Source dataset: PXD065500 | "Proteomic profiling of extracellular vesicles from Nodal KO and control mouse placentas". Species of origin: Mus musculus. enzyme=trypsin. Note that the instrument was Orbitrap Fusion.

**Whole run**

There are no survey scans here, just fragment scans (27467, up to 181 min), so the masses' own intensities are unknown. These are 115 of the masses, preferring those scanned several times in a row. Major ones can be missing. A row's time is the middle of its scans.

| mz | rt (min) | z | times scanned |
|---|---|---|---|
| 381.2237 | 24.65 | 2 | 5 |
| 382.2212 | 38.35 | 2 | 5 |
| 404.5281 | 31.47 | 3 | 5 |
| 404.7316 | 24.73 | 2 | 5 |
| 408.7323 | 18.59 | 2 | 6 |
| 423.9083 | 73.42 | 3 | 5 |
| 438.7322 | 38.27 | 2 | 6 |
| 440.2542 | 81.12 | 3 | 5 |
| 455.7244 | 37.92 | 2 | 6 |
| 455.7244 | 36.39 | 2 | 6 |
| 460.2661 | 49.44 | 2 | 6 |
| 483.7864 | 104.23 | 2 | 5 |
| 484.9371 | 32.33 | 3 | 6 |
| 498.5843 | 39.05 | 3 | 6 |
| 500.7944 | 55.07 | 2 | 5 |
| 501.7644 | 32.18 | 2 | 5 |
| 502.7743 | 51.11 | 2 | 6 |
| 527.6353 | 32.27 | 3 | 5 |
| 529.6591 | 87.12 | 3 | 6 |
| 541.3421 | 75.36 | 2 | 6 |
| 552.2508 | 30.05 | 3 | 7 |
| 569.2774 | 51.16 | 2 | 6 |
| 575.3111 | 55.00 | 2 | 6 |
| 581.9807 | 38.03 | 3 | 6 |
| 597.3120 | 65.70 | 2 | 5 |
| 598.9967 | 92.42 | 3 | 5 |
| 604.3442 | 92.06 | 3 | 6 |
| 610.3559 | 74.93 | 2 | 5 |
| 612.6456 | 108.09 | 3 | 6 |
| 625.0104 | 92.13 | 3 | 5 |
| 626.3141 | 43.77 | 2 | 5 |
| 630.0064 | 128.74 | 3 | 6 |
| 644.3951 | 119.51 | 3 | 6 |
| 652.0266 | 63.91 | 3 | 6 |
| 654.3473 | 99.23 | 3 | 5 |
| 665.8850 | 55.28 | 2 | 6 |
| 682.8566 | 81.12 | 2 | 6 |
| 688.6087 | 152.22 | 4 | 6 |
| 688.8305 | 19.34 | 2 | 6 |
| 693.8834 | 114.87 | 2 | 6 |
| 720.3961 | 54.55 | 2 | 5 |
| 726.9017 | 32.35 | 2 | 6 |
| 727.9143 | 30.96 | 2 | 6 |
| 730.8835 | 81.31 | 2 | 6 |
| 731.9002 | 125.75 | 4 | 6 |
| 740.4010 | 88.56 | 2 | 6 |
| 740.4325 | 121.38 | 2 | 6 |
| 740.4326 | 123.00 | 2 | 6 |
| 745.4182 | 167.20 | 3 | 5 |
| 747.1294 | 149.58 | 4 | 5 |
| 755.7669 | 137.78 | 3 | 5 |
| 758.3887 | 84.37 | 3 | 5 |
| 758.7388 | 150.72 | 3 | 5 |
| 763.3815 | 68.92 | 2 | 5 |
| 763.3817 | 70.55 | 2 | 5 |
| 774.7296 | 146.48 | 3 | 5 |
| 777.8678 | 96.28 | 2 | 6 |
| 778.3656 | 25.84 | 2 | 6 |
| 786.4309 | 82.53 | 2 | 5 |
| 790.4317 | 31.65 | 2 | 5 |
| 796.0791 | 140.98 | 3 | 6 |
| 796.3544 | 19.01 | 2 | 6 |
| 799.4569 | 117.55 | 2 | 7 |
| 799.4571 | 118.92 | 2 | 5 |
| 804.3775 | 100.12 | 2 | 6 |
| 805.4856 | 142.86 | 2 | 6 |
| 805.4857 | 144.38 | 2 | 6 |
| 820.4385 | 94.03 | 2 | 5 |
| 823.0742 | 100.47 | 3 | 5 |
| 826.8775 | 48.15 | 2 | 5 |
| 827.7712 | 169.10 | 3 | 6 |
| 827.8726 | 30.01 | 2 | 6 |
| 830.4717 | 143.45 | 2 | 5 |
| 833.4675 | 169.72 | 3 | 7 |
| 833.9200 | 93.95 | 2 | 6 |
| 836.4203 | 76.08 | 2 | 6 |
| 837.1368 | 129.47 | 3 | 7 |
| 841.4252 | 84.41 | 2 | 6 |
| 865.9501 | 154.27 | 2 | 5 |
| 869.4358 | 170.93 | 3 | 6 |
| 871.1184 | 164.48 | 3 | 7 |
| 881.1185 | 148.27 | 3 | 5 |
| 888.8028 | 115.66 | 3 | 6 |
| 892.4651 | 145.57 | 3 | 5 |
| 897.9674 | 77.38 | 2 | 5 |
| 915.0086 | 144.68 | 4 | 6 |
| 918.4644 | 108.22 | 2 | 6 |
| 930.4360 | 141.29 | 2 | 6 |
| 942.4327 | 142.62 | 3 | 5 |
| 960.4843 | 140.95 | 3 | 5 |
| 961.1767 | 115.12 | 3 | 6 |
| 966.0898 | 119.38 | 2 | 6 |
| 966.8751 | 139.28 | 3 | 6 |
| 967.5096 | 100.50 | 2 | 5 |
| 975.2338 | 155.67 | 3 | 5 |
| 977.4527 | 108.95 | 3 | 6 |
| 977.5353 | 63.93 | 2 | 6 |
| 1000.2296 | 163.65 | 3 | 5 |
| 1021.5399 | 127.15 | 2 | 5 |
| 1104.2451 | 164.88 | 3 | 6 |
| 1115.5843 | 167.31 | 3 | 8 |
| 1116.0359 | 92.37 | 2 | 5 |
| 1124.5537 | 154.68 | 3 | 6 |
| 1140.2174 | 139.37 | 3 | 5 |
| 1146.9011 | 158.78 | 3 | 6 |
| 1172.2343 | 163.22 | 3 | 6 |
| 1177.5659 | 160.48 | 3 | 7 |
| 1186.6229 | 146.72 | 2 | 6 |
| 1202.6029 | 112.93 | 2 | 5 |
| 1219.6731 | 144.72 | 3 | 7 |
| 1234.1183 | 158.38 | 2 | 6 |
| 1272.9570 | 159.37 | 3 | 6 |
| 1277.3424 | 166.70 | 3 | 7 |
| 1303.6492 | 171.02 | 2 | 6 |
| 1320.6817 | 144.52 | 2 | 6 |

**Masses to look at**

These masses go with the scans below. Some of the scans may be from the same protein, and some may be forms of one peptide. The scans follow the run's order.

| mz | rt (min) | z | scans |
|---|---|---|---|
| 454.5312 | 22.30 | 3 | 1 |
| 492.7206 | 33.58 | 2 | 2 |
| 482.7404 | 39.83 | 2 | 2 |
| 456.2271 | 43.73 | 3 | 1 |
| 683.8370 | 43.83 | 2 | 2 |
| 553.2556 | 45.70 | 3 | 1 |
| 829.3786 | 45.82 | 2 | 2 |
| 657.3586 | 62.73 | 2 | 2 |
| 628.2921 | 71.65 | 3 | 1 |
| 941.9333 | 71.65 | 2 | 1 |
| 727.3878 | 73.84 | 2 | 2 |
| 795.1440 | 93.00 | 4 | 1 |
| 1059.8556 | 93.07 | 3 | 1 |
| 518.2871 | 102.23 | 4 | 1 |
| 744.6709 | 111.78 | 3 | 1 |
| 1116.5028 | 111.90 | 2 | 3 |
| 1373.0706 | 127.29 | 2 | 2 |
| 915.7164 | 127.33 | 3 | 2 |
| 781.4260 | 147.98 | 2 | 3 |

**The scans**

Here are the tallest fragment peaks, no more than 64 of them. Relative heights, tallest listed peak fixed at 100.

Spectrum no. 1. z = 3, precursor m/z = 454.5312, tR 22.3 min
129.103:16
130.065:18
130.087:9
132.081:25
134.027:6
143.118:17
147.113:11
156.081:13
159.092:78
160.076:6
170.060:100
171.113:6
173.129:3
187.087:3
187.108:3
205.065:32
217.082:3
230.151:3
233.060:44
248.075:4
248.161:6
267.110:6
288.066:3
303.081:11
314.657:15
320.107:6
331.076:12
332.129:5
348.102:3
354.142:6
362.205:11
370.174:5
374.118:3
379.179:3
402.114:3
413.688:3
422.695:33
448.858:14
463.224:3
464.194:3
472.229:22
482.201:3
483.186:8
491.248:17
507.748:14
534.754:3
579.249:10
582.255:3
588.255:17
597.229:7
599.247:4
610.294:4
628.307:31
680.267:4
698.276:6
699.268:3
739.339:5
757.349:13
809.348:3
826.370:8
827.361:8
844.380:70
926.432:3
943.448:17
Labelled peaks:
| m/z | ion |
|---|---|
| 147.11 | y1 |
| 248.16 | y2 |
| 362.21 | y3 |
| 491.25 | y4 |
| 628.31 | y5 |
| 314.66 | y5²⁺ |
| 757.35 | y6 |
| 379.18 | y6²⁺ |
| 844.38 | y7 |
| 422.70 | y7²⁺ |
| 943.45 | y8 |
| 472.23 | y8²⁺ |
| 507.75 | y9²⁺ |
| 588.26 | y10²⁺ |
| 348.10 | b2 |
| 129.10 | y1-H2O |
| 130.09 | y1-NH3 |
| 230.15 | y2-H2O |
| 610.29 | y5-H2O |
| 739.34 | y6-H2O |
| 370.17 | y6-H2O²⁺ |
| 826.37 | y7-H2O |
| 827.36 | y7-NH3 |
| 413.69 | y7-H2O²⁺ |
| 926.43 | y8-NH3 |
| 463.22 | y8-H2O²⁺ |
| 579.25 | y10-H2O²⁺ |
| 320.11 | a2 |
| 448.86 | precursor-NH3³⁺ |
| 143.12 | internal-AV-CO |
| 171.11 | internal-AV |
| 187.11 | internal-VS |
| 205.07 | internal-C[+58.0055]A-CO |
| 217.08 | internal-SE |
| 233.06 | internal-C[+58.0055]A |
| 267.11 | internal-EH |
| 332.13 | internal-C[+58.0055]AV |
| 354.14 | internal-SEH |
| 482.20 | internal-HENT |
| 483.19 | internal-SEHE |
| 159.09 | immonium W |
Candidate peptides:
#1 WC[+58.0055]AVSEHENTK 0.90

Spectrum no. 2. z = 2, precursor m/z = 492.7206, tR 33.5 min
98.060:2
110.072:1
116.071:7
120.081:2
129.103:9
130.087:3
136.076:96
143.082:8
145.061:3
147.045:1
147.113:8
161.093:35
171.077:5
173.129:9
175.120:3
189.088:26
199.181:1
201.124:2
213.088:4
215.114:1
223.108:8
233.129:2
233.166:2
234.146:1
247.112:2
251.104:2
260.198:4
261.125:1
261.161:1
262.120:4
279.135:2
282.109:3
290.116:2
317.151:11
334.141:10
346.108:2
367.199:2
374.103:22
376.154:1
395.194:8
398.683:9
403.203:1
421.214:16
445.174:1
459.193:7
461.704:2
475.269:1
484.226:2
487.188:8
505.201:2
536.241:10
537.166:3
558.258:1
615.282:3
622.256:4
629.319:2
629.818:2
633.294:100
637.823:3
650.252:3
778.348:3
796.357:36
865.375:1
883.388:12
Labelled peaks:
| m/z | ion |
|---|---|
| 147.11 | y1 |
| 260.20 | y2 |
| 421.21 | y3 |
| 536.24 | y4 |
| 633.29 | y5 |
| 317.15 | y5²⁺ |
| 796.36 | y6 |
| 398.68 | y6²⁺ |
| 883.39 | y7 |
| 189.09 | b2 |
| 129.10 | y1-H2O |
| 130.09 | y1-NH3 |
| 403.20 | y3-H2O |
| 615.28 | y5-H2O |
| 778.35 | y6-H2O |
| 865.38 | y7-H2O |
| 171.08 | b2-H2O |
| 334.14 | b3-H2O |
| 161.09 | a2 |
| 213.09 | internal-PD |
| 223.11 | internal-SY-CO |
| 233.13 | internal-YP-CO |
| 251.10 | internal-SY |
| 261.13 | internal-YP |
| 374.10 | internal-PDC[+58.0055] |
| 376.15 | internal-YPD |
| 487.19 | internal-PDC[+58.0055]I |
| 537.17 | internal-YPDC[+58.0055] |
| 136.08 | immonium Y |
Candidate peptides:
#1 TSYPDC[+58.0055]IK 0.90

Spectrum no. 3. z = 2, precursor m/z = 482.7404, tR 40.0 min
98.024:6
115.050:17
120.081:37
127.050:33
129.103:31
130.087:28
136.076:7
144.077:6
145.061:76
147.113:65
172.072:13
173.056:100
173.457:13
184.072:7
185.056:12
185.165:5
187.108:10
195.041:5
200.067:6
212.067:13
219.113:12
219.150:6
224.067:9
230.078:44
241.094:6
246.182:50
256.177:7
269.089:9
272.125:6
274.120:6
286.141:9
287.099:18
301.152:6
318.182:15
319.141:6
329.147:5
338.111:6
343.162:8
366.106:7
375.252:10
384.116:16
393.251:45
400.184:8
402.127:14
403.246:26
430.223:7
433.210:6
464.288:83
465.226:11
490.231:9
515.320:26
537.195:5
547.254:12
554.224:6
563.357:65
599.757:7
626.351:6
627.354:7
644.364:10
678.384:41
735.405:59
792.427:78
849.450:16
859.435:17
Labelled peaks:
| m/z | ion |
|---|---|
| 147.11 | y1 |
| 246.18 | y2 |
| 393.25 | y3 |
| 464.29 | y4 |
| 563.36 | y5 |
| 678.38 | y6 |
| 735.41 | y7 |
| 792.43 | y8 |
| 849.45 | y9 |
| 173.06 | b2 |
| 230.08 | b3 |
| 287.10 | b4 |
| 402.13 | b5 |
| 129.10 | y1-H2O |
| 130.09 | y1-NH3 |
| 212.07 | b3-H2O |
| 269.09 | b4-H2O |
| 384.12 | b5-H2O |
| 554.22 | b7-H2O |
| 145.06 | a2 |
| 115.05 | internal-GG |
| 172.07 | internal-GGG |
| 219.11 | internal-AF |
| 272.13 | internal-GDV |
| 286.14 | internal-DVA |
| 318.18 | internal-VAF |
| 329.15 | internal-GGDV |
| 343.16 | internal-GDVA |
| 433.21 | internal-DVAF |
| 120.08 | immonium F |
Candidate peptides:
#1 DGGGDVAFVK 0.99

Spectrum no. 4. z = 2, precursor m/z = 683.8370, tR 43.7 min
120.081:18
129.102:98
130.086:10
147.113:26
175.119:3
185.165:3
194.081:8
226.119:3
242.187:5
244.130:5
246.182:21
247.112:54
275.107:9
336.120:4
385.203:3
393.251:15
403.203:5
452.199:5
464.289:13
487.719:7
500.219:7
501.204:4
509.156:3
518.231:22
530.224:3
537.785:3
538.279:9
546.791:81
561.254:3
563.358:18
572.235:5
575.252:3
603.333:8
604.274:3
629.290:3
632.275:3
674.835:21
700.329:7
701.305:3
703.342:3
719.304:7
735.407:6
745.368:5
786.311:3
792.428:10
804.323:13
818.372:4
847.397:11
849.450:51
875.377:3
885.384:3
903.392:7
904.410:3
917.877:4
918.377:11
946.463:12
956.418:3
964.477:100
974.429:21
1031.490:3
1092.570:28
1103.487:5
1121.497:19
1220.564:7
Against scan 3, the neutral mass is about 402.19 Da heavier. The peaks in common include that scan's y1, y2, y3, y4, y5, y7, y8 and y9. Shifted by that mass: scan 3's b2 to 575.25 (b5 here), b3 to 632.28 (b6 here), b5 to 804.32 (b8 here).
Labelled peaks:
| m/z | ion |
|---|---|
| 147.11 | y1 |
| 246.18 | y2 |
| 393.25 | y3 |
| 464.29 | y4 |
| 563.36 | y5 |
| 735.41 | y7 |
| 792.43 | y8 |
| 849.45 | y9 |
| 964.48 | y10 |
| 1092.57 | y11 |
| 546.79 | y11²⁺ |
| 603.33 | y12²⁺ |
| 275.11 | b2 |
| 403.20 | b3 |
| 518.23 | b4 |
| 575.25 | b5 |
| 632.28 | b6 |
| 804.32 | b8 |
| 903.39 | b9 |
| 452.20 | b9²⁺ |
| 974.43 | b10 |
| 487.72 | b10²⁺ |
| 1121.50 | b11 |
| 561.25 | b11²⁺ |
| 1220.56 | b12 |
| 129.10 | y1-H2O |
| 130.09 | y1-NH3 |
| 946.46 | y10-H2O |
| 537.79 | y11-H2O²⁺ |
| 538.28 | y11-NH3²⁺ |
| 500.22 | b4-H2O |
| 501.20 | b4-NH3 |
| 786.31 | b8-H2O |
| 885.38 | b9-H2O |
| 956.42 | b10-H2O |
| 1103.49 | b11-H2O |
| 247.11 | a2 |
| 604.27 | a6 |
| 674.84 | precursor-H2O²⁺ |
| 242.19 | internal-LK |
| 244.13 | internal-KD |
| 120.08 | immonium F |
| 904.41 | b9 M+1 |
Candidate peptides:
#1 C[+58.0055]LKDGGGDVAFVK 0.90

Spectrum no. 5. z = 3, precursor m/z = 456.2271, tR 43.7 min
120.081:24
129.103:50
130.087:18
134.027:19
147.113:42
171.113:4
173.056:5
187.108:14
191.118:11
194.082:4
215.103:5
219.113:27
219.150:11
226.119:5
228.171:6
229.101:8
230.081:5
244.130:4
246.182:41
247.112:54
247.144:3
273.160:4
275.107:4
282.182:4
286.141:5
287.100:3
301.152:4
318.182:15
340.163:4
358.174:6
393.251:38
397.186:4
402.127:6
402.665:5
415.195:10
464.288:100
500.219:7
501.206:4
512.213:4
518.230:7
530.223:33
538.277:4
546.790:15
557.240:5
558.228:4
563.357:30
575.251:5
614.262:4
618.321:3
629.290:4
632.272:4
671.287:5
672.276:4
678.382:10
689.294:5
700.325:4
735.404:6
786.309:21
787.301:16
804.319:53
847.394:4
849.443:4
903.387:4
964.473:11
Same neutral mass as scan 4, in a different charge state and at about the same time. Shared peaks include that scan's y2, y3, y4, y5, y7, y9, y10 and y11²⁺.
Labelled peaks:
| m/z | ion |
|---|---|
| 147.11 | y1 |
| 246.18 | y2 |
| 393.25 | y3 |
| 464.29 | y4 |
| 563.36 | y5 |
| 282.18 | y5²⁺ |
| 678.38 | y6 |
| 735.40 | y7 |
| 849.44 | y9 |
| 964.47 | y10 |
| 546.79 | y11²⁺ |
| 275.11 | b2 |
| 518.23 | b4 |
| 575.25 | b5 |
| 632.27 | b6 |
| 689.29 | b7 |
| 804.32 | b8 |
| 402.67 | b8²⁺ |
| 903.39 | b9 |
| 129.10 | y1-H2O |
| 130.09 | y1-NH3 |
| 228.17 | y2-H2O |
| 538.28 | y11-NH3²⁺ |
| 500.22 | b4-H2O |
| 501.21 | b4-NH3 |
| 557.24 | b5-H2O |
| 558.23 | b5-NH3 |
| 614.26 | b6-H2O |
| 671.29 | b7-H2O |
| 786.31 | b8-H2O |
| 787.30 | b8-NH3 |
| 134.03 | a1 |
| 247.11 | a2 |
| 171.11 | internal-VA |
| 173.06 | internal-DG |
| 187.11 | internal-DV-CO |
| 191.12 | internal-AF-CO |
| 215.10 | internal-DV |
| 219.11 | internal-AF |
| 219.15 | internal-FV-CO |
| 230.08 | internal-DGG |
| 244.13 | internal-KD |
| 247.14 | internal-FV |
| 286.14 | internal-DVA |
| 287.10 | internal-DGGG |
| 301.15 | internal-KDG |
| 318.18 | internal-VAF |
| 358.17 | internal-KDGG |
| 120.08 | immonium F |
Candidate peptides:
#1 C[+58.0055]LKDGGGDVAFVK 0.90

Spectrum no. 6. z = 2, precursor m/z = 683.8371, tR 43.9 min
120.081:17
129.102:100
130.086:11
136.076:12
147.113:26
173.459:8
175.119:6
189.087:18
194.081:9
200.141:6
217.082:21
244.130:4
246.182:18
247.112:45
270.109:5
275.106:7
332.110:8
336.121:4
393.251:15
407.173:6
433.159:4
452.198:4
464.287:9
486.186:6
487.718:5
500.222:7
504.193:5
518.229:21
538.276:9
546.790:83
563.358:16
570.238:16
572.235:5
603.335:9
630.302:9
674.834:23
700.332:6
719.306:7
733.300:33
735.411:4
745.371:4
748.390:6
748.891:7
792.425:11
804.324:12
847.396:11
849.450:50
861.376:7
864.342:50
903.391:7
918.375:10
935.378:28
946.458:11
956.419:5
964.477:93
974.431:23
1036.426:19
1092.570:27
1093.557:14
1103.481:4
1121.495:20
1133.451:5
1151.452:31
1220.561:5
The same neutral mass as scan 5, in a different charge state and at about the same time. The peaks in common include scan 5's y2, y3, y4, y5, y7, y9, y10 and y11²⁺.
Labelled peaks:
| m/z | ion |
|---|---|
| 147.11 | y1 |
| 246.18 | y2 |
| 393.25 | y3 |
| 464.29 | y4 |
| 563.36 | y5 |
| 735.41 | y7 |
| 792.43 | y8 |
| 849.45 | y9 |
| 964.48 | y10 |
| 1092.57 | y11 |
| 546.79 | y11²⁺ |
| 603.34 | y12²⁺ |
| 275.11 | b2 |
| 518.23 | b4 |
| 804.32 | b8 |
| 903.39 | b9 |
| 452.20 | b9²⁺ |
| 974.43 | b10 |
| 487.72 | b10²⁺ |
| 1121.50 | b11 |
| 1220.56 | b12 |
| 129.10 | y1-H2O |
| 130.09 | y1-NH3 |
| 946.46 | y10-H2O |
| 538.28 | y11-NH3²⁺ |
| 500.22 | b4-H2O |
| 956.42 | b10-H2O |
| 1103.48 | b11-H2O |
| 247.11 | a2 |
| 674.83 | precursor-H2O²⁺ |
| 244.13 | internal-KD |
| 120.08 | immonium F |
| 1093.56 | y11 M+1 |
Candidate peptides:
#1 C[+58.0055]LKDGGGDVAFVK 0.90

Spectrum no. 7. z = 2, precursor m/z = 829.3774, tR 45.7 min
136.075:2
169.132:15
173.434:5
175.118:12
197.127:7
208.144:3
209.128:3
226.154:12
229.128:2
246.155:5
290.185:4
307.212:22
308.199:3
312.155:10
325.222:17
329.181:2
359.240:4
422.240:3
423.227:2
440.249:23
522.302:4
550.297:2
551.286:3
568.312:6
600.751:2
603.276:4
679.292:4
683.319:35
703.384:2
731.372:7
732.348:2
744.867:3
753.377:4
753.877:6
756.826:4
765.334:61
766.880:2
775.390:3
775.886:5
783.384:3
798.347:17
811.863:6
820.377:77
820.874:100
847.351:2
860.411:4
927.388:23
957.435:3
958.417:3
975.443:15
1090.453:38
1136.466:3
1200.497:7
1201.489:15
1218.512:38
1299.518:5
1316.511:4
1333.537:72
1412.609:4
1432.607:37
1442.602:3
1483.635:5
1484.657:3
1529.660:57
Labelled peaks:
| m/z | ion |
|---|---|
| 175.12 | y1 |
| 246.16 | y2 |
| 359.24 | y3 |
| 522.30 | y4 |
| 683.32 | y5 |
| 798.35 | y6 |
| 927.39 | y7 |
| 1090.45 | y8 |
| 1218.51 | y9 |
| 1333.54 | y10 |
| 1432.61 | y11 |
| 1529.66 | y12 |
| 765.33 | y12²⁺ |
| 226.15 | b2 |
| 325.22 | b3 |
| 440.25 | b4 |
| 568.31 | b5 |
| 731.37 | b6 |
| 860.41 | b7 |
| 975.44 | b8 |
| 1136.47 | b9 |
| 1299.52 | b10 |
| 1412.61 | b11 |
| 1483.64 | b12 |
| 229.13 | y2-NH3 |
| 1200.50 | y9-H2O |
| 1201.49 | y9-NH3 |
| 600.75 | y9-H2O²⁺ |
| 1316.51 | y10-NH3 |
| 756.83 | y12-NH3²⁺ |
| 208.14 | b2-H2O |
| 209.13 | b2-NH3 |
| 307.21 | b3-H2O |
| 308.20 | b3-NH3 |
| 422.24 | b4-H2O |
| 423.23 | b4-NH3 |
| 550.30 | b5-H2O |
| 551.29 | b5-NH3 |
| 957.44 | b8-H2O |
| 958.42 | b8-NH3 |
| 703.38 | a6 |
| 820.38 | precursor-H2O²⁺ |
| 820.87 | precursor-NH3²⁺ |
| 169.13 | internal-PV-CO |
| 197.13 | internal-PV |
| 312.16 | internal-PVD |
| 603.28 | internal-PVDQY |
| 136.08 | immonium Y |
| 1484.66 | b12 M+1 |
Candidate peptides:
#1 KPVDQYEDC[+58.0055]YLAR 0.90

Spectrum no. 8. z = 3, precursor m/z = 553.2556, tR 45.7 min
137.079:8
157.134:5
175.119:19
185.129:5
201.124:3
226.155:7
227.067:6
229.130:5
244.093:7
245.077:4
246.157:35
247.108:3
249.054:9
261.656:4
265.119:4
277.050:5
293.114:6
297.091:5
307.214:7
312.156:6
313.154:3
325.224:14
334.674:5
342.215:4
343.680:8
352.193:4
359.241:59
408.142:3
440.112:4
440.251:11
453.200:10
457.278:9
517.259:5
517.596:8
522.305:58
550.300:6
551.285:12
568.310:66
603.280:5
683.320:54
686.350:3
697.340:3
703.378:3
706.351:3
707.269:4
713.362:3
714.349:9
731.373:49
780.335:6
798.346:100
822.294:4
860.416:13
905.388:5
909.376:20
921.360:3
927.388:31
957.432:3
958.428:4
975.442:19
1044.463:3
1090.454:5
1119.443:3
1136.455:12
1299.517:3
The same neutral mass as scan 7, at another charge and at about the same time. Recurring here: scan 7's y1, y2, y3, y4, y5, y6, y7 and y8.
Labelled peaks:
| m/z | ion |
|---|---|
| 175.12 | y1 |
| 246.16 | y2 |
| 359.24 | y3 |
| 522.31 | y4 |
| 261.66 | y4²⁺ |
| 683.32 | y5 |
| 798.35 | y6 |
| 927.39 | y7 |
| 1090.45 | y8 |
| 226.16 | b2 |
| 325.22 | b3 |
| 440.25 | b4 |
| 568.31 | b5 |
| 731.37 | b6 |
| 860.42 | b7 |
| 975.44 | b8 |
| 1136.46 | b9 |
| 1299.52 | b10 |
| 229.13 | y2-NH3 |
| 342.22 | y3-NH3 |
| 780.34 | y6-H2O |
| 909.38 | y7-H2O |
| 307.21 | b3-H2O |
| 550.30 | b5-H2O |
| 551.29 | b5-NH3 |
| 713.36 | b6-H2O |
| 714.35 | b6-NH3 |
| 957.43 | b8-H2O |
| 703.38 | a6 |
| 157.13 | internal-LA-CO |
| 185.13 | internal-LA |
| 227.07 | internal-ED-H2O |
| 244.09 | internal-DQ |
| 245.08 | internal-ED |
| 249.05 | internal-DC[+58.0055]-CO |
| 265.12 | internal-YE-CO |
| 277.05 | internal-DC[+58.0055] |
| 293.11 | internal-YE |
| 312.16 | internal-PVD |
| 408.14 | internal-YED |
| 440.11 | internal-DC[+58.0055]Y |
| 603.28 | internal-PVDQY |
| 958.43 | b8-H2O M+1 |
Candidate peptides:
#1 KPVDQYEDC[+58.0055]YLAR 0.90

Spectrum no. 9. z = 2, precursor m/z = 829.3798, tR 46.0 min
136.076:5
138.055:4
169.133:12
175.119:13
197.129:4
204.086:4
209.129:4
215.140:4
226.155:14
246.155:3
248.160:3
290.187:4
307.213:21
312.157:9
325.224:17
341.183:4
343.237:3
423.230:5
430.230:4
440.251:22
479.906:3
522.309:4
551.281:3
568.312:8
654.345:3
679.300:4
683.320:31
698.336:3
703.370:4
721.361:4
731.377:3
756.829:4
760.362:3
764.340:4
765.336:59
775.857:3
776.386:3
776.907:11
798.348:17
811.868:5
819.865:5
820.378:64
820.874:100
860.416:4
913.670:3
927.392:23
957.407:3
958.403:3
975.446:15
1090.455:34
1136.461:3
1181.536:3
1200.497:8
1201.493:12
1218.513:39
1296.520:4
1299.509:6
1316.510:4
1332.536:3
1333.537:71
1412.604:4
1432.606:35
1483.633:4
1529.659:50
The same neutral mass as scan 8, in a different charge state and at about the same time. Recurring here: that scan's b10, y1, y2, y4, y5, y6, y7 and y8.
Labelled peaks:
| m/z | ion |
|---|---|
| 175.12 | y1 |
| 246.16 | y2 |
| 522.31 | y4 |
| 683.32 | y5 |
| 798.35 | y6 |
| 927.39 | y7 |
| 1090.46 | y8 |
| 1218.51 | y9 |
| 1333.54 | y10 |
| 1432.61 | y11 |
| 1529.66 | y12 |
| 765.34 | y12²⁺ |
| 226.16 | b2 |
| 325.22 | b3 |
| 440.25 | b4 |
| 568.31 | b5 |
| 731.38 | b6 |
| 860.42 | b7 |
| 975.45 | b8 |
| 1136.46 | b9 |
| 1299.51 | b10 |
| 1412.60 | b11 |
| 1483.63 | b12 |
| 1200.50 | y9-H2O |
| 1201.49 | y9-NH3 |
| 1316.51 | y10-NH3 |
| 756.83 | y12-NH3²⁺ |
| 209.13 | b2-NH3 |
| 307.21 | b3-H2O |
| 423.23 | b4-NH3 |
| 551.28 | b5-NH3 |
| 703.37 | a6 |
| 820.38 | precursor-H2O²⁺ |
| 820.87 | precursor-NH3²⁺ |
| 169.13 | internal-PV-CO |
| 197.13 | internal-PV |
| 312.16 | internal-PVD |
| 136.08 | immonium Y |
Candidate peptides:
#1 KPVDQYEDC[+58.0055]YLAR 0.90

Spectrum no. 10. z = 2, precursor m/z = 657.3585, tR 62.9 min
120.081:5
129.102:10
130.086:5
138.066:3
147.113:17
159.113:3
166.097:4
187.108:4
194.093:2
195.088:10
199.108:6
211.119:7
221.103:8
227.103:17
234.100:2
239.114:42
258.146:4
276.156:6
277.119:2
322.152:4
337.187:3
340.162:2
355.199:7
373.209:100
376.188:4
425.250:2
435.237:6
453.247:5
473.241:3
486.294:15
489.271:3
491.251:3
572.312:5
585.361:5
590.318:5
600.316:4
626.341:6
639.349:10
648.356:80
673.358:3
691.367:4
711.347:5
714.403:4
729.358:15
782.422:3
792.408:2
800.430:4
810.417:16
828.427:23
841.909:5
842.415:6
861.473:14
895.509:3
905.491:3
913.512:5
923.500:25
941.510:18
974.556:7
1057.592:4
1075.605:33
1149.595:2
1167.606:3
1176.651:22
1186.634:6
Labelled peaks:
| m/z | ion |
|---|---|
| 147.11 | y1 |
| 276.16 | y2 |
| 373.21 | y3 |
| 486.29 | y4 |
| 585.36 | y5 |
| 714.40 | y6 |
| 861.47 | y7 |
| 974.56 | y8 |
| 1075.61 | y9 |
| 1176.65 | y10 |
| 239.11 | b2 |
| 340.16 | b3 |
| 453.25 | b4 |
| 600.32 | b5 |
| 729.36 | b6 |
| 828.43 | b7 |
| 941.51 | b8 |
| 1167.61 | b10 |
| 129.10 | y1-H2O |
| 130.09 | y1-NH3 |
| 258.15 | y2-H2O |
| 355.20 | y3-H2O |
| 1057.59 | y9-H2O |
| 221.10 | b2-H2O |
| 322.15 | b3-H2O |
| 435.24 | b4-H2O |
| 711.35 | b6-H2O |
| 810.42 | b7-H2O |
| 923.50 | b8-H2O |
| 1149.60 | b10-H2O |
| 211.12 | a2 |
| 425.25 | a4 |
| 572.31 | a5 |
| 800.43 | a7 |
| 913.51 | a8 |
| 648.36 | precursor-H2O²⁺ |
| 199.11 | internal-PE-CO |
| 227.10 | internal-PE |
| 277.12 | internal-FE |
| 376.19 | internal-FEV |
| 489.27 | internal-IFEV |
| 491.25 | internal-TIFE |
| 120.08 | immonium F |
Candidate peptides:
#1 HTTIFEVLPEK 0.99

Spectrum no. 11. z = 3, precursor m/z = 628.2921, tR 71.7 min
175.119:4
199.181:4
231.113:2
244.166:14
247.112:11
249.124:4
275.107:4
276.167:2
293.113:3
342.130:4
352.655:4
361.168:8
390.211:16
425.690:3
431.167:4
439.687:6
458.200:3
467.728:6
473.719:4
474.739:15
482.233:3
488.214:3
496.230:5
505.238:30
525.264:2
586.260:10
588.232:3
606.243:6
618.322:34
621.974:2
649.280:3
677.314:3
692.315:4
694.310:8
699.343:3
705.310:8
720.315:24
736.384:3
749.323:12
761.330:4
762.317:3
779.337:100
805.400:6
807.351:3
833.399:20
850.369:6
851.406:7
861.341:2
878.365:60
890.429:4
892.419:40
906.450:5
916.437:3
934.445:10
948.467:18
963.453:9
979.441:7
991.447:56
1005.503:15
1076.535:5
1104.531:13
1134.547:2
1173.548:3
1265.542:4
Labelled peaks:
| m/z | ion |
|---|---|
| 175.12 | y1 |
| 276.17 | y2 |
| 390.21 | y3 |
| 505.24 | y4 |
| 618.32 | y5 |
| 779.34 | y6 |
| 892.42 | y7 |
| 1005.50 | y8 |
| 1134.55 | y9 |
| 458.20 | b4 |
| 586.26 | b5 |
| 749.32 | b6 |
| 878.37 | b7 |
| 439.69 | b7²⁺ |
| 991.45 | b8 |
| 496.23 | b8²⁺ |
| 1104.53 | b9 |
| 1265.54 | b10 |
| 488.21 | y4-NH3 |
| 761.33 | y6-H2O |
| 762.32 | y6-NH3 |
| 861.34 | b7-NH3 |
| 850.37 | a7 |
| 963.45 | a8 |
| 1076.54 | a9 |
| 247.11 | internal-LC[+58.0055]-CO |
| 275.11 | internal-LC[+58.0055] |
| 293.11 | internal-YE |
Candidate peptides:
#1 ADRDQYELLC[+58.0055]LDNTR 0.90

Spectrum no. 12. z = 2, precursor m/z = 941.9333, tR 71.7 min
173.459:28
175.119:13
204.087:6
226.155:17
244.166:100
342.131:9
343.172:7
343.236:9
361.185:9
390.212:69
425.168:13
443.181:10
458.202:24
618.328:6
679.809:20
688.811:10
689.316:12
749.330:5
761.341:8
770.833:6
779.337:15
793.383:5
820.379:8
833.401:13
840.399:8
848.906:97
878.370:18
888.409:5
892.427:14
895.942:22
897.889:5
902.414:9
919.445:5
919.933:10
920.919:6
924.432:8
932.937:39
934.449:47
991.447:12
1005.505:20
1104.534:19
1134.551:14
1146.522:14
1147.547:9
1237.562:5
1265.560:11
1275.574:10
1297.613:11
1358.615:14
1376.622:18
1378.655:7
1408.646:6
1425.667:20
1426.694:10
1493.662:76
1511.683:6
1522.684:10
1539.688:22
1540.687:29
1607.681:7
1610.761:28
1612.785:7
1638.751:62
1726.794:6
Same neutral mass as scan 11, in a different charge state and at about the same time. Recurring here: scan 11's b10, y1, y3, y5, y6, y7, y8 and y9.
Labelled peaks:
| m/z | ion |
|---|---|
| 175.12 | y1 |
| 390.21 | y3 |
| 618.33 | y5 |
| 779.34 | y6 |
| 892.43 | y7 |
| 1005.51 | y8 |
| 1134.55 | y9 |
| 1297.61 | y10 |
| 1425.67 | y11 |
| 1540.69 | y12 |
| 848.91 | y13²⁺ |
| 343.17 | b3 |
| 458.20 | b4 |
| 749.33 | b6 |
| 878.37 | b7 |
| 991.45 | b8 |
| 1104.53 | b9 |
| 1265.56 | b10 |
| 1378.66 | b11 |
| 1493.66 | b12 |
| 1607.68 | b13 |
| 761.34 | y6-H2O |
| 1408.65 | y11-NH3 |
| 1522.68 | y12-H2O |
| 840.40 | y13-NH3²⁺ |
| 897.89 | y14-NH3²⁺ |
| 1237.56 | a10 |
| 932.94 | precursor-H2O²⁺ |
| 1426.69 | y11 M+1 |
Candidate peptides:
#1 ADRDQYELLC[+58.0055]LDNTR 0.90

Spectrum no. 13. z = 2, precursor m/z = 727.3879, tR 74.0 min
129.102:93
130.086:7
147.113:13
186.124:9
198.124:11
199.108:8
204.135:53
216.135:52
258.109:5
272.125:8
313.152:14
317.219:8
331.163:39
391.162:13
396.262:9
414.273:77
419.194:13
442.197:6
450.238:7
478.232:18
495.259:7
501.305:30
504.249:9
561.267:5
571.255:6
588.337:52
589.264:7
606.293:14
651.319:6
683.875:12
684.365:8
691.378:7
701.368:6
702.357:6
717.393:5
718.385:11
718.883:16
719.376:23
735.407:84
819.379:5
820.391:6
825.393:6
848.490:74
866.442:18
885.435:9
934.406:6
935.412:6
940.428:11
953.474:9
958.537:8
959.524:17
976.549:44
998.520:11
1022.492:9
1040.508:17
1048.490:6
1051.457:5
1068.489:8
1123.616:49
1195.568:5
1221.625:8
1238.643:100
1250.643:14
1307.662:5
Labelled peaks:
| m/z | ion |
|---|---|
| 147.11 | y1 |
| 204.14 | y2 |
| 317.22 | y3 |
| 414.27 | y4 |
| 501.31 | y5 |
| 588.34 | y6 |
| 735.41 | y7 |
| 848.49 | y8 |
| 976.55 | y9 |
| 1123.62 | y10 |
| 1238.64 | y11 |
| 683.88 | y12²⁺ |
| 216.14 | b2 |
| 331.16 | b3 |
| 478.23 | b4 |
| 606.29 | b5 |
| 719.38 | b6 |
| 866.44 | b7 |
| 953.47 | b8 |
| 1040.51 | b9 |
| 1250.64 | b11 |
| 1307.66 | b12 |
| 129.10 | y1-H2O |
| 130.09 | y1-NH3 |
| 186.12 | y2-H2O |
| 396.26 | y4-H2O |
| 717.39 | y7-H2O |
| 958.54 | y9-H2O |
| 959.52 | y9-NH3 |
| 1221.63 | y11-NH3 |
| 198.12 | b2-H2O |
| 199.11 | b2-NH3 |
| 313.15 | b3-H2O |
| 589.26 | b5-NH3 |
| 701.37 | b6-H2O |
| 1022.49 | b9-H2O |
| 450.24 | a4 |
| 691.38 | a6 |
| 718.39 | precursor-H2O²⁺ |
| 718.88 | precursor-NH3²⁺ |
| 272.13 | internal-SSP |
| 391.16 | internal-DFQ |
| 419.19 | internal-FSSP |
| 504.25 | internal-DFQL |
| 684.37 | y12²⁺ M+1 |
Candidate peptides:
#1 SKDFQLFSSPLGK 0.99
Probable co-eluting peptide: KSSVPAEEGLIQDEFSESVK (3+), giving y7 825.39, b9 885.44, y8 940.43, b10 998.52, y9 1068.49

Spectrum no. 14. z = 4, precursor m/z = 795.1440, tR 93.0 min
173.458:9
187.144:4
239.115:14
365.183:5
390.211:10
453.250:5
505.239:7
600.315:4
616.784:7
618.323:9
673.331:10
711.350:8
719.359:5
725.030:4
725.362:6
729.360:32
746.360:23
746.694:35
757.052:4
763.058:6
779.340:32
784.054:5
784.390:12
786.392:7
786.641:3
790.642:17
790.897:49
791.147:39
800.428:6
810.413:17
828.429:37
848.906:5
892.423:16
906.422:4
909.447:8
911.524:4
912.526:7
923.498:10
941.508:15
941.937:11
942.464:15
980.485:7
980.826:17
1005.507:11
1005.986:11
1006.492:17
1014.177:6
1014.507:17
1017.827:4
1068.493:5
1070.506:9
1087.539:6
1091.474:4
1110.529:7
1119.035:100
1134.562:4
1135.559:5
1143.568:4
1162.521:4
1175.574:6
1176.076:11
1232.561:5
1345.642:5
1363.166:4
Compared with scan 11, the neutral mass is about 1294.69 Da heavier. Shared peaks include scan 11's y3, y4, y5, y6, y7 and y8.
Labelled peaks:
| m/z | ion |
|---|---|
| 390.21 | y3 |
| 505.24 | y4 |
| 618.32 | y5 |
| 779.34 | y6 |
| 892.42 | y7 |
| 1005.51 | y8 |
| 848.91 | y13²⁺ |
| 906.42 | y14²⁺ |
| 941.94 | y15²⁺ |
| 1005.99 | y16²⁺ |
| 1070.51 | y17²⁺ |
| 1119.04 | y18²⁺ |
| 746.36 | y18³⁺ |
| 1175.57 | y19²⁺ |
| 784.05 | y19³⁺ |
| 1363.17 | y22²⁺ |
| 980.49 | y24³⁺ |
| 1014.18 | y25³⁺ |
| 239.12 | b2 |
| 453.25 | b4 |
| 600.32 | b5 |
| 729.36 | b6 |
| 365.18 | b6²⁺ |
| 828.43 | b7 |
| 941.51 | b8 |
| 725.03 | b18³⁺ |
| 1110.53 | y18-NH3²⁺ |
| 711.35 | b6-H2O |
| 810.41 | b7-H2O |
| 923.50 | b8-H2O |
| 800.43 | a7 |
| 790.64 | precursor-H2O⁴⁺ |
| 790.90 | precursor-NH3⁴⁺ |
| 725.36 | b18³⁺ M+1 |
| 746.69 | y18³⁺ M+1 |
| 784.39 | y19³⁺ M+1 |
| 791.15 | precursor-NH3⁴⁺ M+1 |
| 980.83 | y24³⁺ M+1 |
| 1006.49 | y16²⁺ M+1 |
| 1014.51 | y25³⁺ M+1 |
| 1176.08 | y19²⁺ M+1 |
Candidate peptides:
#1 HTTIFEVLPEKADRDQYELLC[+58.0055]LDNTR 0.90

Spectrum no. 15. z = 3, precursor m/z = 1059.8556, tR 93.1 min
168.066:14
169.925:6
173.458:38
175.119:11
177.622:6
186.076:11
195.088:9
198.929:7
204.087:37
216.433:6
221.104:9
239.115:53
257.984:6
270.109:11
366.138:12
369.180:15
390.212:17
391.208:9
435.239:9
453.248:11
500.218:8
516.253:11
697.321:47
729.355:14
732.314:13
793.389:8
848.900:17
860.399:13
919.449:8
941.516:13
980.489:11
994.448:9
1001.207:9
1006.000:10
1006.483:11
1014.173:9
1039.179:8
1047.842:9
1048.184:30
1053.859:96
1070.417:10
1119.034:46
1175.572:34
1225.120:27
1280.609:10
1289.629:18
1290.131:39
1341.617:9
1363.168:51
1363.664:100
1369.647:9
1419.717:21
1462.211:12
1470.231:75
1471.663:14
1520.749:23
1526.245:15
The same neutral mass as scan 14, in a different charge state and at about the same time. The peaks in common include scan 14's y3, y13²⁺, y16²⁺, y18²⁺, y19²⁺, y22²⁺, y24³⁺ and y25³⁺.
Labelled peaks:
| m/z | ion |
|---|---|
| 175.12 | y1 |
| 390.21 | y3 |
| 848.90 | y13²⁺ |
| 1006.00 | y16²⁺ |
| 1119.03 | y18²⁺ |
| 1175.57 | y19²⁺ |
| 1225.12 | y20²⁺ |
| 1289.63 | y21²⁺ |
| 1363.17 | y22²⁺ |
| 1419.72 | y23²⁺ |
| 1470.23 | y24²⁺ |
| 980.49 | y24³⁺ |
| 1520.75 | y25²⁺ |
| 1014.17 | y25³⁺ |
| 239.12 | b2 |
| 453.25 | b4 |
| 729.36 | b6 |
| 941.52 | b8 |
| 1280.61 | b21²⁺ |
| 221.10 | b2-H2O |
| 435.24 | b4-H2O |
| 1053.86 | precursor-H2O³⁺ |
| 391.21 | y3 M+1 |
| 1290.13 | y21²⁺ M+1 |
| 1363.66 | y22²⁺ M+1 |
Candidate peptides:
#1 HTTIFEVLPEKADRDQYELLC[+58.0055]LDNTR 0.90

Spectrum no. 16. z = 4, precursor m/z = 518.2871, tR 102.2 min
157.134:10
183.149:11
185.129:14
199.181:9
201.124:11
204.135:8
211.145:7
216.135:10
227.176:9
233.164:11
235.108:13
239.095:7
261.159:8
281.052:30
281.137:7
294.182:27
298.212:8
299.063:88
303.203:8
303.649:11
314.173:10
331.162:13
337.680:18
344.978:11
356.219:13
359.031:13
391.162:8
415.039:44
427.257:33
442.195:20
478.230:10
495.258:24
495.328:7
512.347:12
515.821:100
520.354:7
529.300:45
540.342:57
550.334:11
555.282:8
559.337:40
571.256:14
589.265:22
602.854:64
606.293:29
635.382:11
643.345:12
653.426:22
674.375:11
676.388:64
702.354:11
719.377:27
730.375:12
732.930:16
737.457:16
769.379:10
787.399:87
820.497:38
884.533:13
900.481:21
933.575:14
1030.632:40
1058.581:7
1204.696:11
Relative to scan 13, the neutral mass is about 616.36 Da heavier. The peaks in common include that scan's b2, b3, b4, b5 and b6. Shifted by that mass: that scan's y2 to 820.50 (y7 here), y3 to 933.58 (y8 here), y4 to 1030.63 (y9 here), y6 to 1204.70 (y11 here).
Labelled peaks:
| m/z | ion |
|---|---|
| 294.18 | y2 |
| 204.14 | y3²⁺ |
| 520.35 | y4 |
| 635.38 | y5 |
| 820.50 | y7 |
| 933.58 | y8 |
| 1030.63 | y9 |
| 515.82 | y9²⁺ |
| 559.34 | y10²⁺ |
| 1204.70 | y11 |
| 602.85 | y11²⁺ |
| 676.39 | y12²⁺ |
| 732.93 | y13²⁺ |
| 216.14 | b2 |
| 331.16 | b3 |
| 478.23 | b4 |
| 606.29 | b5 |
| 303.65 | b5²⁺ |
| 719.38 | b6 |
| 550.33 | y10-H2O²⁺ |
| 589.27 | b5-NH3 |
| 702.35 | b6-NH3 |
| 183.15 | internal-PL-CO |
| 199.18 | internal-LL-CO |
| 211.15 | internal-PL |
| 227.18 | internal-LL |
| 233.16 | internal-LF-CO |
| 235.11 | internal-FS |
| 261.16 | internal-LF |
| 391.16 | internal-DFQ |
Candidate peptides:
#1 SKDFQLFSSPLGKDLLFK 0.99
Probable co-eluting peptide: IALELLIGSNPEVGK (3+), giving b2 185.13, b3 298.21, y3 303.20, b4 427.26, y5 529.30, b5 540.34, y6 643.35, b6 653.43, y7 730.38, y8 787.40, y9 900.48

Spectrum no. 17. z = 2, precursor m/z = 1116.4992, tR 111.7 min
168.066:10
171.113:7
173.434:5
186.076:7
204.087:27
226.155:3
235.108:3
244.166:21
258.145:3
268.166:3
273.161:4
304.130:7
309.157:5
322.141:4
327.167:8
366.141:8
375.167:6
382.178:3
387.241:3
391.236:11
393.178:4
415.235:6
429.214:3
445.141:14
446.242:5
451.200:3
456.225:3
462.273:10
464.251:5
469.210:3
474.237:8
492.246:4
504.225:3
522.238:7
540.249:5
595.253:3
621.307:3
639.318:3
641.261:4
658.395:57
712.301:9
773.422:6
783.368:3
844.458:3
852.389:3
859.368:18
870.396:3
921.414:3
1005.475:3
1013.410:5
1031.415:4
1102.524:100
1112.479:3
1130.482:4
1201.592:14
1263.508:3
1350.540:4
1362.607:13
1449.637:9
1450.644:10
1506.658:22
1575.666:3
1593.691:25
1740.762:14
Labelled peaks:
| m/z | ion |
|---|---|
| 244.17 | y2 |
| 391.24 | y3 |
| 462.27 | y4 |
| 658.40 | y6 |
| 773.42 | y7 |
| 844.46 | y8 |
| 1005.48 | y9 |
| 1102.52 | y10 |
| 1201.59 | y11 |
| 1362.61 | y12 |
| 1449.64 | y13 |
| 1506.66 | y14 |
| 1593.69 | y15 |
| 1740.76 | y16 |
| 171.11 | b2 |
| 258.15 | b3 |
| 492.25 | b5 |
| 639.32 | b6 |
| 783.37 | b8 |
| 870.40 | b9 |
| 1031.42 | b10 |
| 1130.48 | b11 |
| 226.16 | y2-H2O |
| 327.17 | b4-H2O |
| 474.24 | b5-H2O |
| 621.31 | b6-H2O |
| 852.39 | b9-H2O |
| 1013.41 | b10-H2O |
| 1112.48 | b11-H2O |
| 464.25 | a5 |
| 235.11 | internal-SF |
| 268.17 | internal-PVA |
| 304.13 | internal-SSF-H2O |
| 322.14 | internal-SSF |
| 382.18 | internal-SFF |
| 415.24 | internal-PVAF |
| 445.14 | internal-PC[+58.0055]AD |
| 469.21 | internal-SSFF |
| 641.26 | internal-PC[+58.0055]ADPV |
| 1450.64 | y13 M+1 |
Candidate peptides:
#1 AVSSFFSGSC[+58.0055]VPC[+58.0055]ADPVAFPK 0.90

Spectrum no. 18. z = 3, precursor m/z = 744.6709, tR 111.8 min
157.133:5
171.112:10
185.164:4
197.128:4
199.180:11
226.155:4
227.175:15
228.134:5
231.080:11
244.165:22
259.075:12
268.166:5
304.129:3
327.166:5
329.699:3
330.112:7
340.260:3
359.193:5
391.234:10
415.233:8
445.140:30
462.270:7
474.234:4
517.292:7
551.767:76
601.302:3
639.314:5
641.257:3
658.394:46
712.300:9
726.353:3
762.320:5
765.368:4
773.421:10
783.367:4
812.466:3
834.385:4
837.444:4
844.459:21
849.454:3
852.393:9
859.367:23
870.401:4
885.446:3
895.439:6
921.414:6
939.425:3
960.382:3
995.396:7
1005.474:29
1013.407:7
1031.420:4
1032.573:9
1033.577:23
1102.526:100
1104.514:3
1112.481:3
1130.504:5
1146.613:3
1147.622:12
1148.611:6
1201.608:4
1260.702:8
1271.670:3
The same neutral mass as scan 17, at another charge and at about the same time. Recurring here: that scan's y3, y4, y6, y7, y8, y9, y10 and y11.
Labelled peaks:
| m/z | ion |
|---|---|
| 244.17 | y2 |
| 391.23 | y3 |
| 462.27 | y4 |
| 658.39 | y6 |
| 329.70 | y6²⁺ |
| 773.42 | y7 |
| 844.46 | y8 |
| 1005.47 | y9 |
| 1102.53 | y10 |
| 551.77 | y10²⁺ |
| 1201.61 | y11 |
| 601.30 | y11²⁺ |
| 171.11 | b2 |
| 639.31 | b6 |
| 726.35 | b7 |
| 783.37 | b8 |
| 870.40 | b9 |
| 1031.42 | b10 |
| 226.16 | y2-H2O |
| 327.17 | b4-H2O |
| 474.23 | b5-H2O |
| 852.39 | b9-H2O |
| 1013.41 | b10-H2O |
| 1112.48 | b11-H2O |
| 197.13 | internal-VP |
| 231.08 | internal-PC[+58.0055]-CO |
| 259.08 | internal-PC[+58.0055] |
| 268.17 | internal-PVA |
| 330.11 | internal-PC[+58.0055]A |
| 415.23 | internal-PVAF |
| 445.14 | internal-PC[+58.0055]AD |
| 641.26 | internal-PC[+58.0055]ADPV |
Candidate peptides:
#1 AVSSFFSGSC[+58.0055]VPC[+58.0055]ADPVAFPK 0.90

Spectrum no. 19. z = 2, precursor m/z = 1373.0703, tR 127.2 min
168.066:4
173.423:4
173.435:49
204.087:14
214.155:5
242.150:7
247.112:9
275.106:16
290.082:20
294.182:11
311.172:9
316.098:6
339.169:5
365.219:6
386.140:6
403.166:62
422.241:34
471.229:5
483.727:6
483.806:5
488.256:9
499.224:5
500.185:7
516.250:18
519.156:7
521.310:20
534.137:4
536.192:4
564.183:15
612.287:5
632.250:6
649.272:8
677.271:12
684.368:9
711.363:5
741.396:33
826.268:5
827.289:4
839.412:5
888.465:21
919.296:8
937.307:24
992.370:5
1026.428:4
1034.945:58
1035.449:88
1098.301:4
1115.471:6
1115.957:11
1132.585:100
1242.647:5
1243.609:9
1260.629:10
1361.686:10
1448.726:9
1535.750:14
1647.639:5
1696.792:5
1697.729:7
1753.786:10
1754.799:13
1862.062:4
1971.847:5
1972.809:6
Labelled peaks:
| m/z | ion |
|---|---|
| 294.18 | y2 |
| 365.22 | y3 |
| 422.24 | y4 |
| 521.31 | y5 |
| 684.37 | y6 |
| 741.40 | y7 |
| 888.47 | y8 |
| 1132.59 | y10 |
| 1260.63 | y11 |
| 1361.69 | y12 |
| 1448.73 | y13 |
| 1535.75 | y14 |
| 1696.79 | y15 |
| 1753.79 | y16 |
| 1971.85 | y18 |
| 1034.95 | y19²⁺ |
| 275.11 | b2 |
| 403.17 | b3 |
| 516.25 | b4 |
| 677.27 | b5 |
| 1243.61 | y11-NH3 |
| 1026.43 | y19-NH3²⁺ |
| 386.14 | b3-NH3 |
| 499.22 | b4-NH3 |
| 247.11 | a2 |
| 488.26 | a4 |
| 649.27 | a5 |
| 214.16 | internal-QL-CO |
| 242.15 | internal-QL |
| 290.08 | internal-C[+58.0055]Q |
| 316.10 | internal-C[+58.0055]PG |
| 534.14 | internal-PGC[+58.0055]GC[+58.0055] |
| 564.18 | internal-C[+58.0055]QLC[+58.0055] |
| 612.29 | internal-PFFGY |
| 1035.45 | y19²⁺ M+1 |
| 1754.80 | y16 M+1 |
Candidate peptides:
#1 LC[+58.0055]QLC[+58.0055]PGC[+58.0055]GC[+58.0055]SSTQPFFGYVGAFK 0.90

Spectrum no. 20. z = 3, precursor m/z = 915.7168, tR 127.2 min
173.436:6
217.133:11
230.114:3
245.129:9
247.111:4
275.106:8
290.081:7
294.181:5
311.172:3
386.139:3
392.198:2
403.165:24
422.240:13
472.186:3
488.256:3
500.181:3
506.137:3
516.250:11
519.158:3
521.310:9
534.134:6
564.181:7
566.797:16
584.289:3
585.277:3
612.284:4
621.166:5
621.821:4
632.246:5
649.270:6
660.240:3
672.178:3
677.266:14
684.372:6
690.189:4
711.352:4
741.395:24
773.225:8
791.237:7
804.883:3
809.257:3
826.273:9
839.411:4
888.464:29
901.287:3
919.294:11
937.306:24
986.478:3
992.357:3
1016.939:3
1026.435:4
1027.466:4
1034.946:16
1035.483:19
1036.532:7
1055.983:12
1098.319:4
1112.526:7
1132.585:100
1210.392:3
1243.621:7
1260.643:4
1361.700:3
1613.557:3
The same neutral mass as scan 19, in a different charge state and at about the same time. Shared peaks include scan 19's y5, y6, y7, y8, y10, y11, y12 and y19²⁺.
Labelled peaks:
| m/z | ion |
|---|---|
| 294.18 | y2 |
| 422.24 | y4 |
| 521.31 | y5 |
| 684.37 | y6 |
| 741.40 | y7 |
| 888.46 | y8 |
| 1132.59 | y10 |
| 566.80 | y10²⁺ |
| 1260.64 | y11 |
| 1361.70 | y12 |
| 1034.95 | y19²⁺ |
| 275.11 | b2 |
| 403.17 | b3 |
| 516.25 | b4 |
| 677.27 | b5 |
| 992.36 | b8 |
| 1210.39 | b10 |
| 1613.56 | b14 |
| 1243.62 | y11-NH3 |
| 1026.44 | y19-NH3²⁺ |
| 386.14 | b3-NH3 |
| 660.24 | b5-NH3 |
| 247.11 | a2 |
| 488.26 | a4 |
| 649.27 | a5 |
| 217.13 | internal-PF-CO |
| 230.11 | internal-TQ |
| 245.13 | internal-PF |
| 290.08 | internal-C[+58.0055]Q |
| 392.20 | internal-PFF |
| 534.13 | internal-PGC[+58.0055]GC[+58.0055] |
| 564.18 | internal-C[+58.0055]QLC[+58.0055] |
| 612.28 | internal-PFFGY |
| 621.17 | internal-PGC[+58.0055]GC[+58.0055]S |
| 711.35 | internal-PFFGYV |
Candidate peptides:
#1 LC[+58.0055]QLC[+58.0055]PGC[+58.0055]GC[+58.0055]SSTQPFFGYVGAFK 0.90

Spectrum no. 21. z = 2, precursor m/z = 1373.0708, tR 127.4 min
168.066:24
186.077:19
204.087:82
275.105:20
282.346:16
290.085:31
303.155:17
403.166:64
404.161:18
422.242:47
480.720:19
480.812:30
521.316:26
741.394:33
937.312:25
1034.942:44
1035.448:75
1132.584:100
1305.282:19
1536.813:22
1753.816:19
The same precursor as scan 19 and at about the same time. Recurring here: scan 19's b2, b3, y4, y5, y7, y10, y16 and y19²⁺.
Labelled peaks:
| m/z | ion |
|---|---|
| 422.24 | y4 |
| 521.32 | y5 |
| 741.39 | y7 |
| 1132.58 | y10 |
| 1753.82 | y16 |
| 1034.94 | y19²⁺ |
| 275.11 | b2 |
| 403.17 | b3 |
| 290.09 | internal-C[+58.0055]Q |
| 1035.45 | y19²⁺ M+1 |
Candidate peptides:
#1 LC[+58.0055]QLC[+58.0055]PGC[+58.0055]GC[+58.0055]SSTQPFFGYVGAFK 0.90

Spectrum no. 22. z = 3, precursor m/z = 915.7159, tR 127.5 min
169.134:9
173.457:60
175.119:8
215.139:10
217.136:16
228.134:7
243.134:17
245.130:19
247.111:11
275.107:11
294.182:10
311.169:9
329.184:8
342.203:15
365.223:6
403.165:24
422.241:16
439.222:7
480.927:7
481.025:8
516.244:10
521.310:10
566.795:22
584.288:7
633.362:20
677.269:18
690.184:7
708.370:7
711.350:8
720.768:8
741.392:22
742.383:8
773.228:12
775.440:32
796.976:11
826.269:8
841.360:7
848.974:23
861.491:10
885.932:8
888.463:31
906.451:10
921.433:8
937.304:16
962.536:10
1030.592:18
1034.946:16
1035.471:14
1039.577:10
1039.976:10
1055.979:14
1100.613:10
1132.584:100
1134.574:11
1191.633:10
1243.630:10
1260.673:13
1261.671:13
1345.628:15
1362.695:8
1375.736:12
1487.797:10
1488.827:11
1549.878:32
Same neutral mass as scan 19, in a different charge state and at about the same time. The peaks in common include scan 19's y2, y3, y4, y5, y7, y8, y10 and y19²⁺.
Labelled peaks:
| m/z | ion |
|---|---|
| 294.18 | y2 |
| 365.22 | y3 |
| 422.24 | y4 |
| 521.31 | y5 |
| 741.39 | y7 |
| 888.46 | y8 |
| 1132.58 | y10 |
| 566.80 | y10²⁺ |
| 1034.95 | y19²⁺ |
| 275.11 | b2 |
| 403.17 | b3 |
| 516.24 | b4 |
| 677.27 | b5 |
| 1243.63 | y11-NH3 |
| 247.11 | a2 |
| 228.13 | internal-VGA |
| 711.35 | internal-PFFGYV |
| 742.38 | y7 M+1 |
Candidate peptides:
#1 LC[+58.0055]QLC[+58.0055]PGC[+58.0055]GC[+58.0055]SSTQPFFGYVGAFK 0.90

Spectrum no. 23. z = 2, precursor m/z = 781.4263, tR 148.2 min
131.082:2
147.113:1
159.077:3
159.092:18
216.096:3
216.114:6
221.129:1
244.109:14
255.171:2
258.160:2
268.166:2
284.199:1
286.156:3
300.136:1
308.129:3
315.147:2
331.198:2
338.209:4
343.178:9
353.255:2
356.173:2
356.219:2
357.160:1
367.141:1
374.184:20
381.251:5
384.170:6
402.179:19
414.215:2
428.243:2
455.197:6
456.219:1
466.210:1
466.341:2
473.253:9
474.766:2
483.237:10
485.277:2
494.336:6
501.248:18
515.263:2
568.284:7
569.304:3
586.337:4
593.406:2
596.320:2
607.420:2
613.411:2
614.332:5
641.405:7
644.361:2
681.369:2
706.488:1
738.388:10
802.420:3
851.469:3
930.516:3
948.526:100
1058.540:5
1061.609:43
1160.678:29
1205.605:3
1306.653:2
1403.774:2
Labelled peaks:
| m/z | ion |
|---|---|
| 147.11 | y1 |
| 308.13 | y2 |
| 455.20 | y3 |
| 568.28 | y4 |
| 681.37 | y5 |
| 738.39 | y6 |
| 851.47 | y7 |
| 948.53 | y8 |
| 474.77 | y8²⁺ |
| 1061.61 | y9 |
| 1160.68 | y10 |
| 1403.77 | y12 |
| 159.08 | b2 |
| 216.10 | b3 |
| 402.18 | b4 |
| 501.25 | b5 |
| 614.33 | b6 |
| 384.17 | b4-H2O |
| 483.24 | b5-H2O |
| 596.32 | b6-H2O |
| 131.08 | a2 |
| 374.18 | a4 |
| 473.25 | a5 |
| 586.34 | a6 |
| 216.11 | internal-GW-CO |
| 244.11 | internal-GW |
| 258.16 | internal-WV-CO |
| 268.17 | internal-PIG |
| 284.20 | internal-IGL |
| 286.16 | internal-WV |
| 315.15 | internal-AGW |
| 343.18 | internal-GWV |
| 381.25 | internal-IPIG |
| 414.22 | internal-AGWV |
| 494.34 | internal-PIGLL |
| 641.41 | internal-PIGLLF |
| 159.09 | immonium W |
Candidate peptides:
#1 SAGWVIPIGLLFC[+58.0055]K 0.90

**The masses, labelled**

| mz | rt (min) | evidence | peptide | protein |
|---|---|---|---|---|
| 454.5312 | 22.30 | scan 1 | WC[+58.0055]AVSEHENTK | Tf |
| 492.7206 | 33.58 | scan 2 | TSYPDC[+58.0055]IK | Tf |
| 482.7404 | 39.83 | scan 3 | DGGGDVAFVK | Tf |
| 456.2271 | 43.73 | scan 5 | C[+58.0055]LKDGGGDVAFVK | Tf |
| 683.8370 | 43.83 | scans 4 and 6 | C[+58.0055]LKDGGGDVAFVK | Tf |
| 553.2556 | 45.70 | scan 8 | KPVDQYEDC[+58.0055]YLAR | Tf |
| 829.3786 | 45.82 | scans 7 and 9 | KPVDQYEDC[+58.0055]YLAR | Tf |
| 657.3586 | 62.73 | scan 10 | HTTIFEVLPEK | Tf |
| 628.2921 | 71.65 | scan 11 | ADRDQYELLC[+58.0055]LDNTR | Tf |
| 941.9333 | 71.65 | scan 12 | ADRDQYELLC[+58.0055]LDNTR | Tf |
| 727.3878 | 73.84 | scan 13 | SKDFQLFSSPLGK | Tf |
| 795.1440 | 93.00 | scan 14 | HTTIFEVLPEKADRDQYELLC[+58.0055]LDNTR | Tf |
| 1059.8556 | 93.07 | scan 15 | HTTIFEVLPEKADRDQYELLC[+58.0055]LDNTR | Tf |
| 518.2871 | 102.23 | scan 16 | SKDFQLFSSPLGKDLLFK | Tf |
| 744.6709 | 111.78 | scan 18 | AVSSFFSGSC[+58.0055]VPC[+58.0055]ADPVAFPK | Tf |
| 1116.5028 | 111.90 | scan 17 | AVSSFFSGSC[+58.0055]VPC[+58.0055]ADPVAFPK | Tf |
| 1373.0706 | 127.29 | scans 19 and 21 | LC[+58.0055]QLC[+58.0055]PGC[+58.0055]GC[+58.0055]SSTQPFFGYVGAFK | Tf |
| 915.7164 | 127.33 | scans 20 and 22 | LC[+58.0055]QLC[+58.0055]PGC[+58.0055]GC[+58.0055]SSTQPFFGYVGAFK | Tf |
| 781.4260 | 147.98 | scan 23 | SAGWVIPIGLLFC[+58.0055]K | Tf |

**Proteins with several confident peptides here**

- Scans 1, 2, 3, 4, 5, 6, 7, 8, 9, 10, 11, 12, 13, 14, 15, 16, 17, 18, 19, 20, 21, 22 and 23: 13 peptides of Serotransferrin (Tf, Q921I1). These scans cover residues 27-37, 62-69, 144-157, 168-264 and 298-315 of its 697 residues.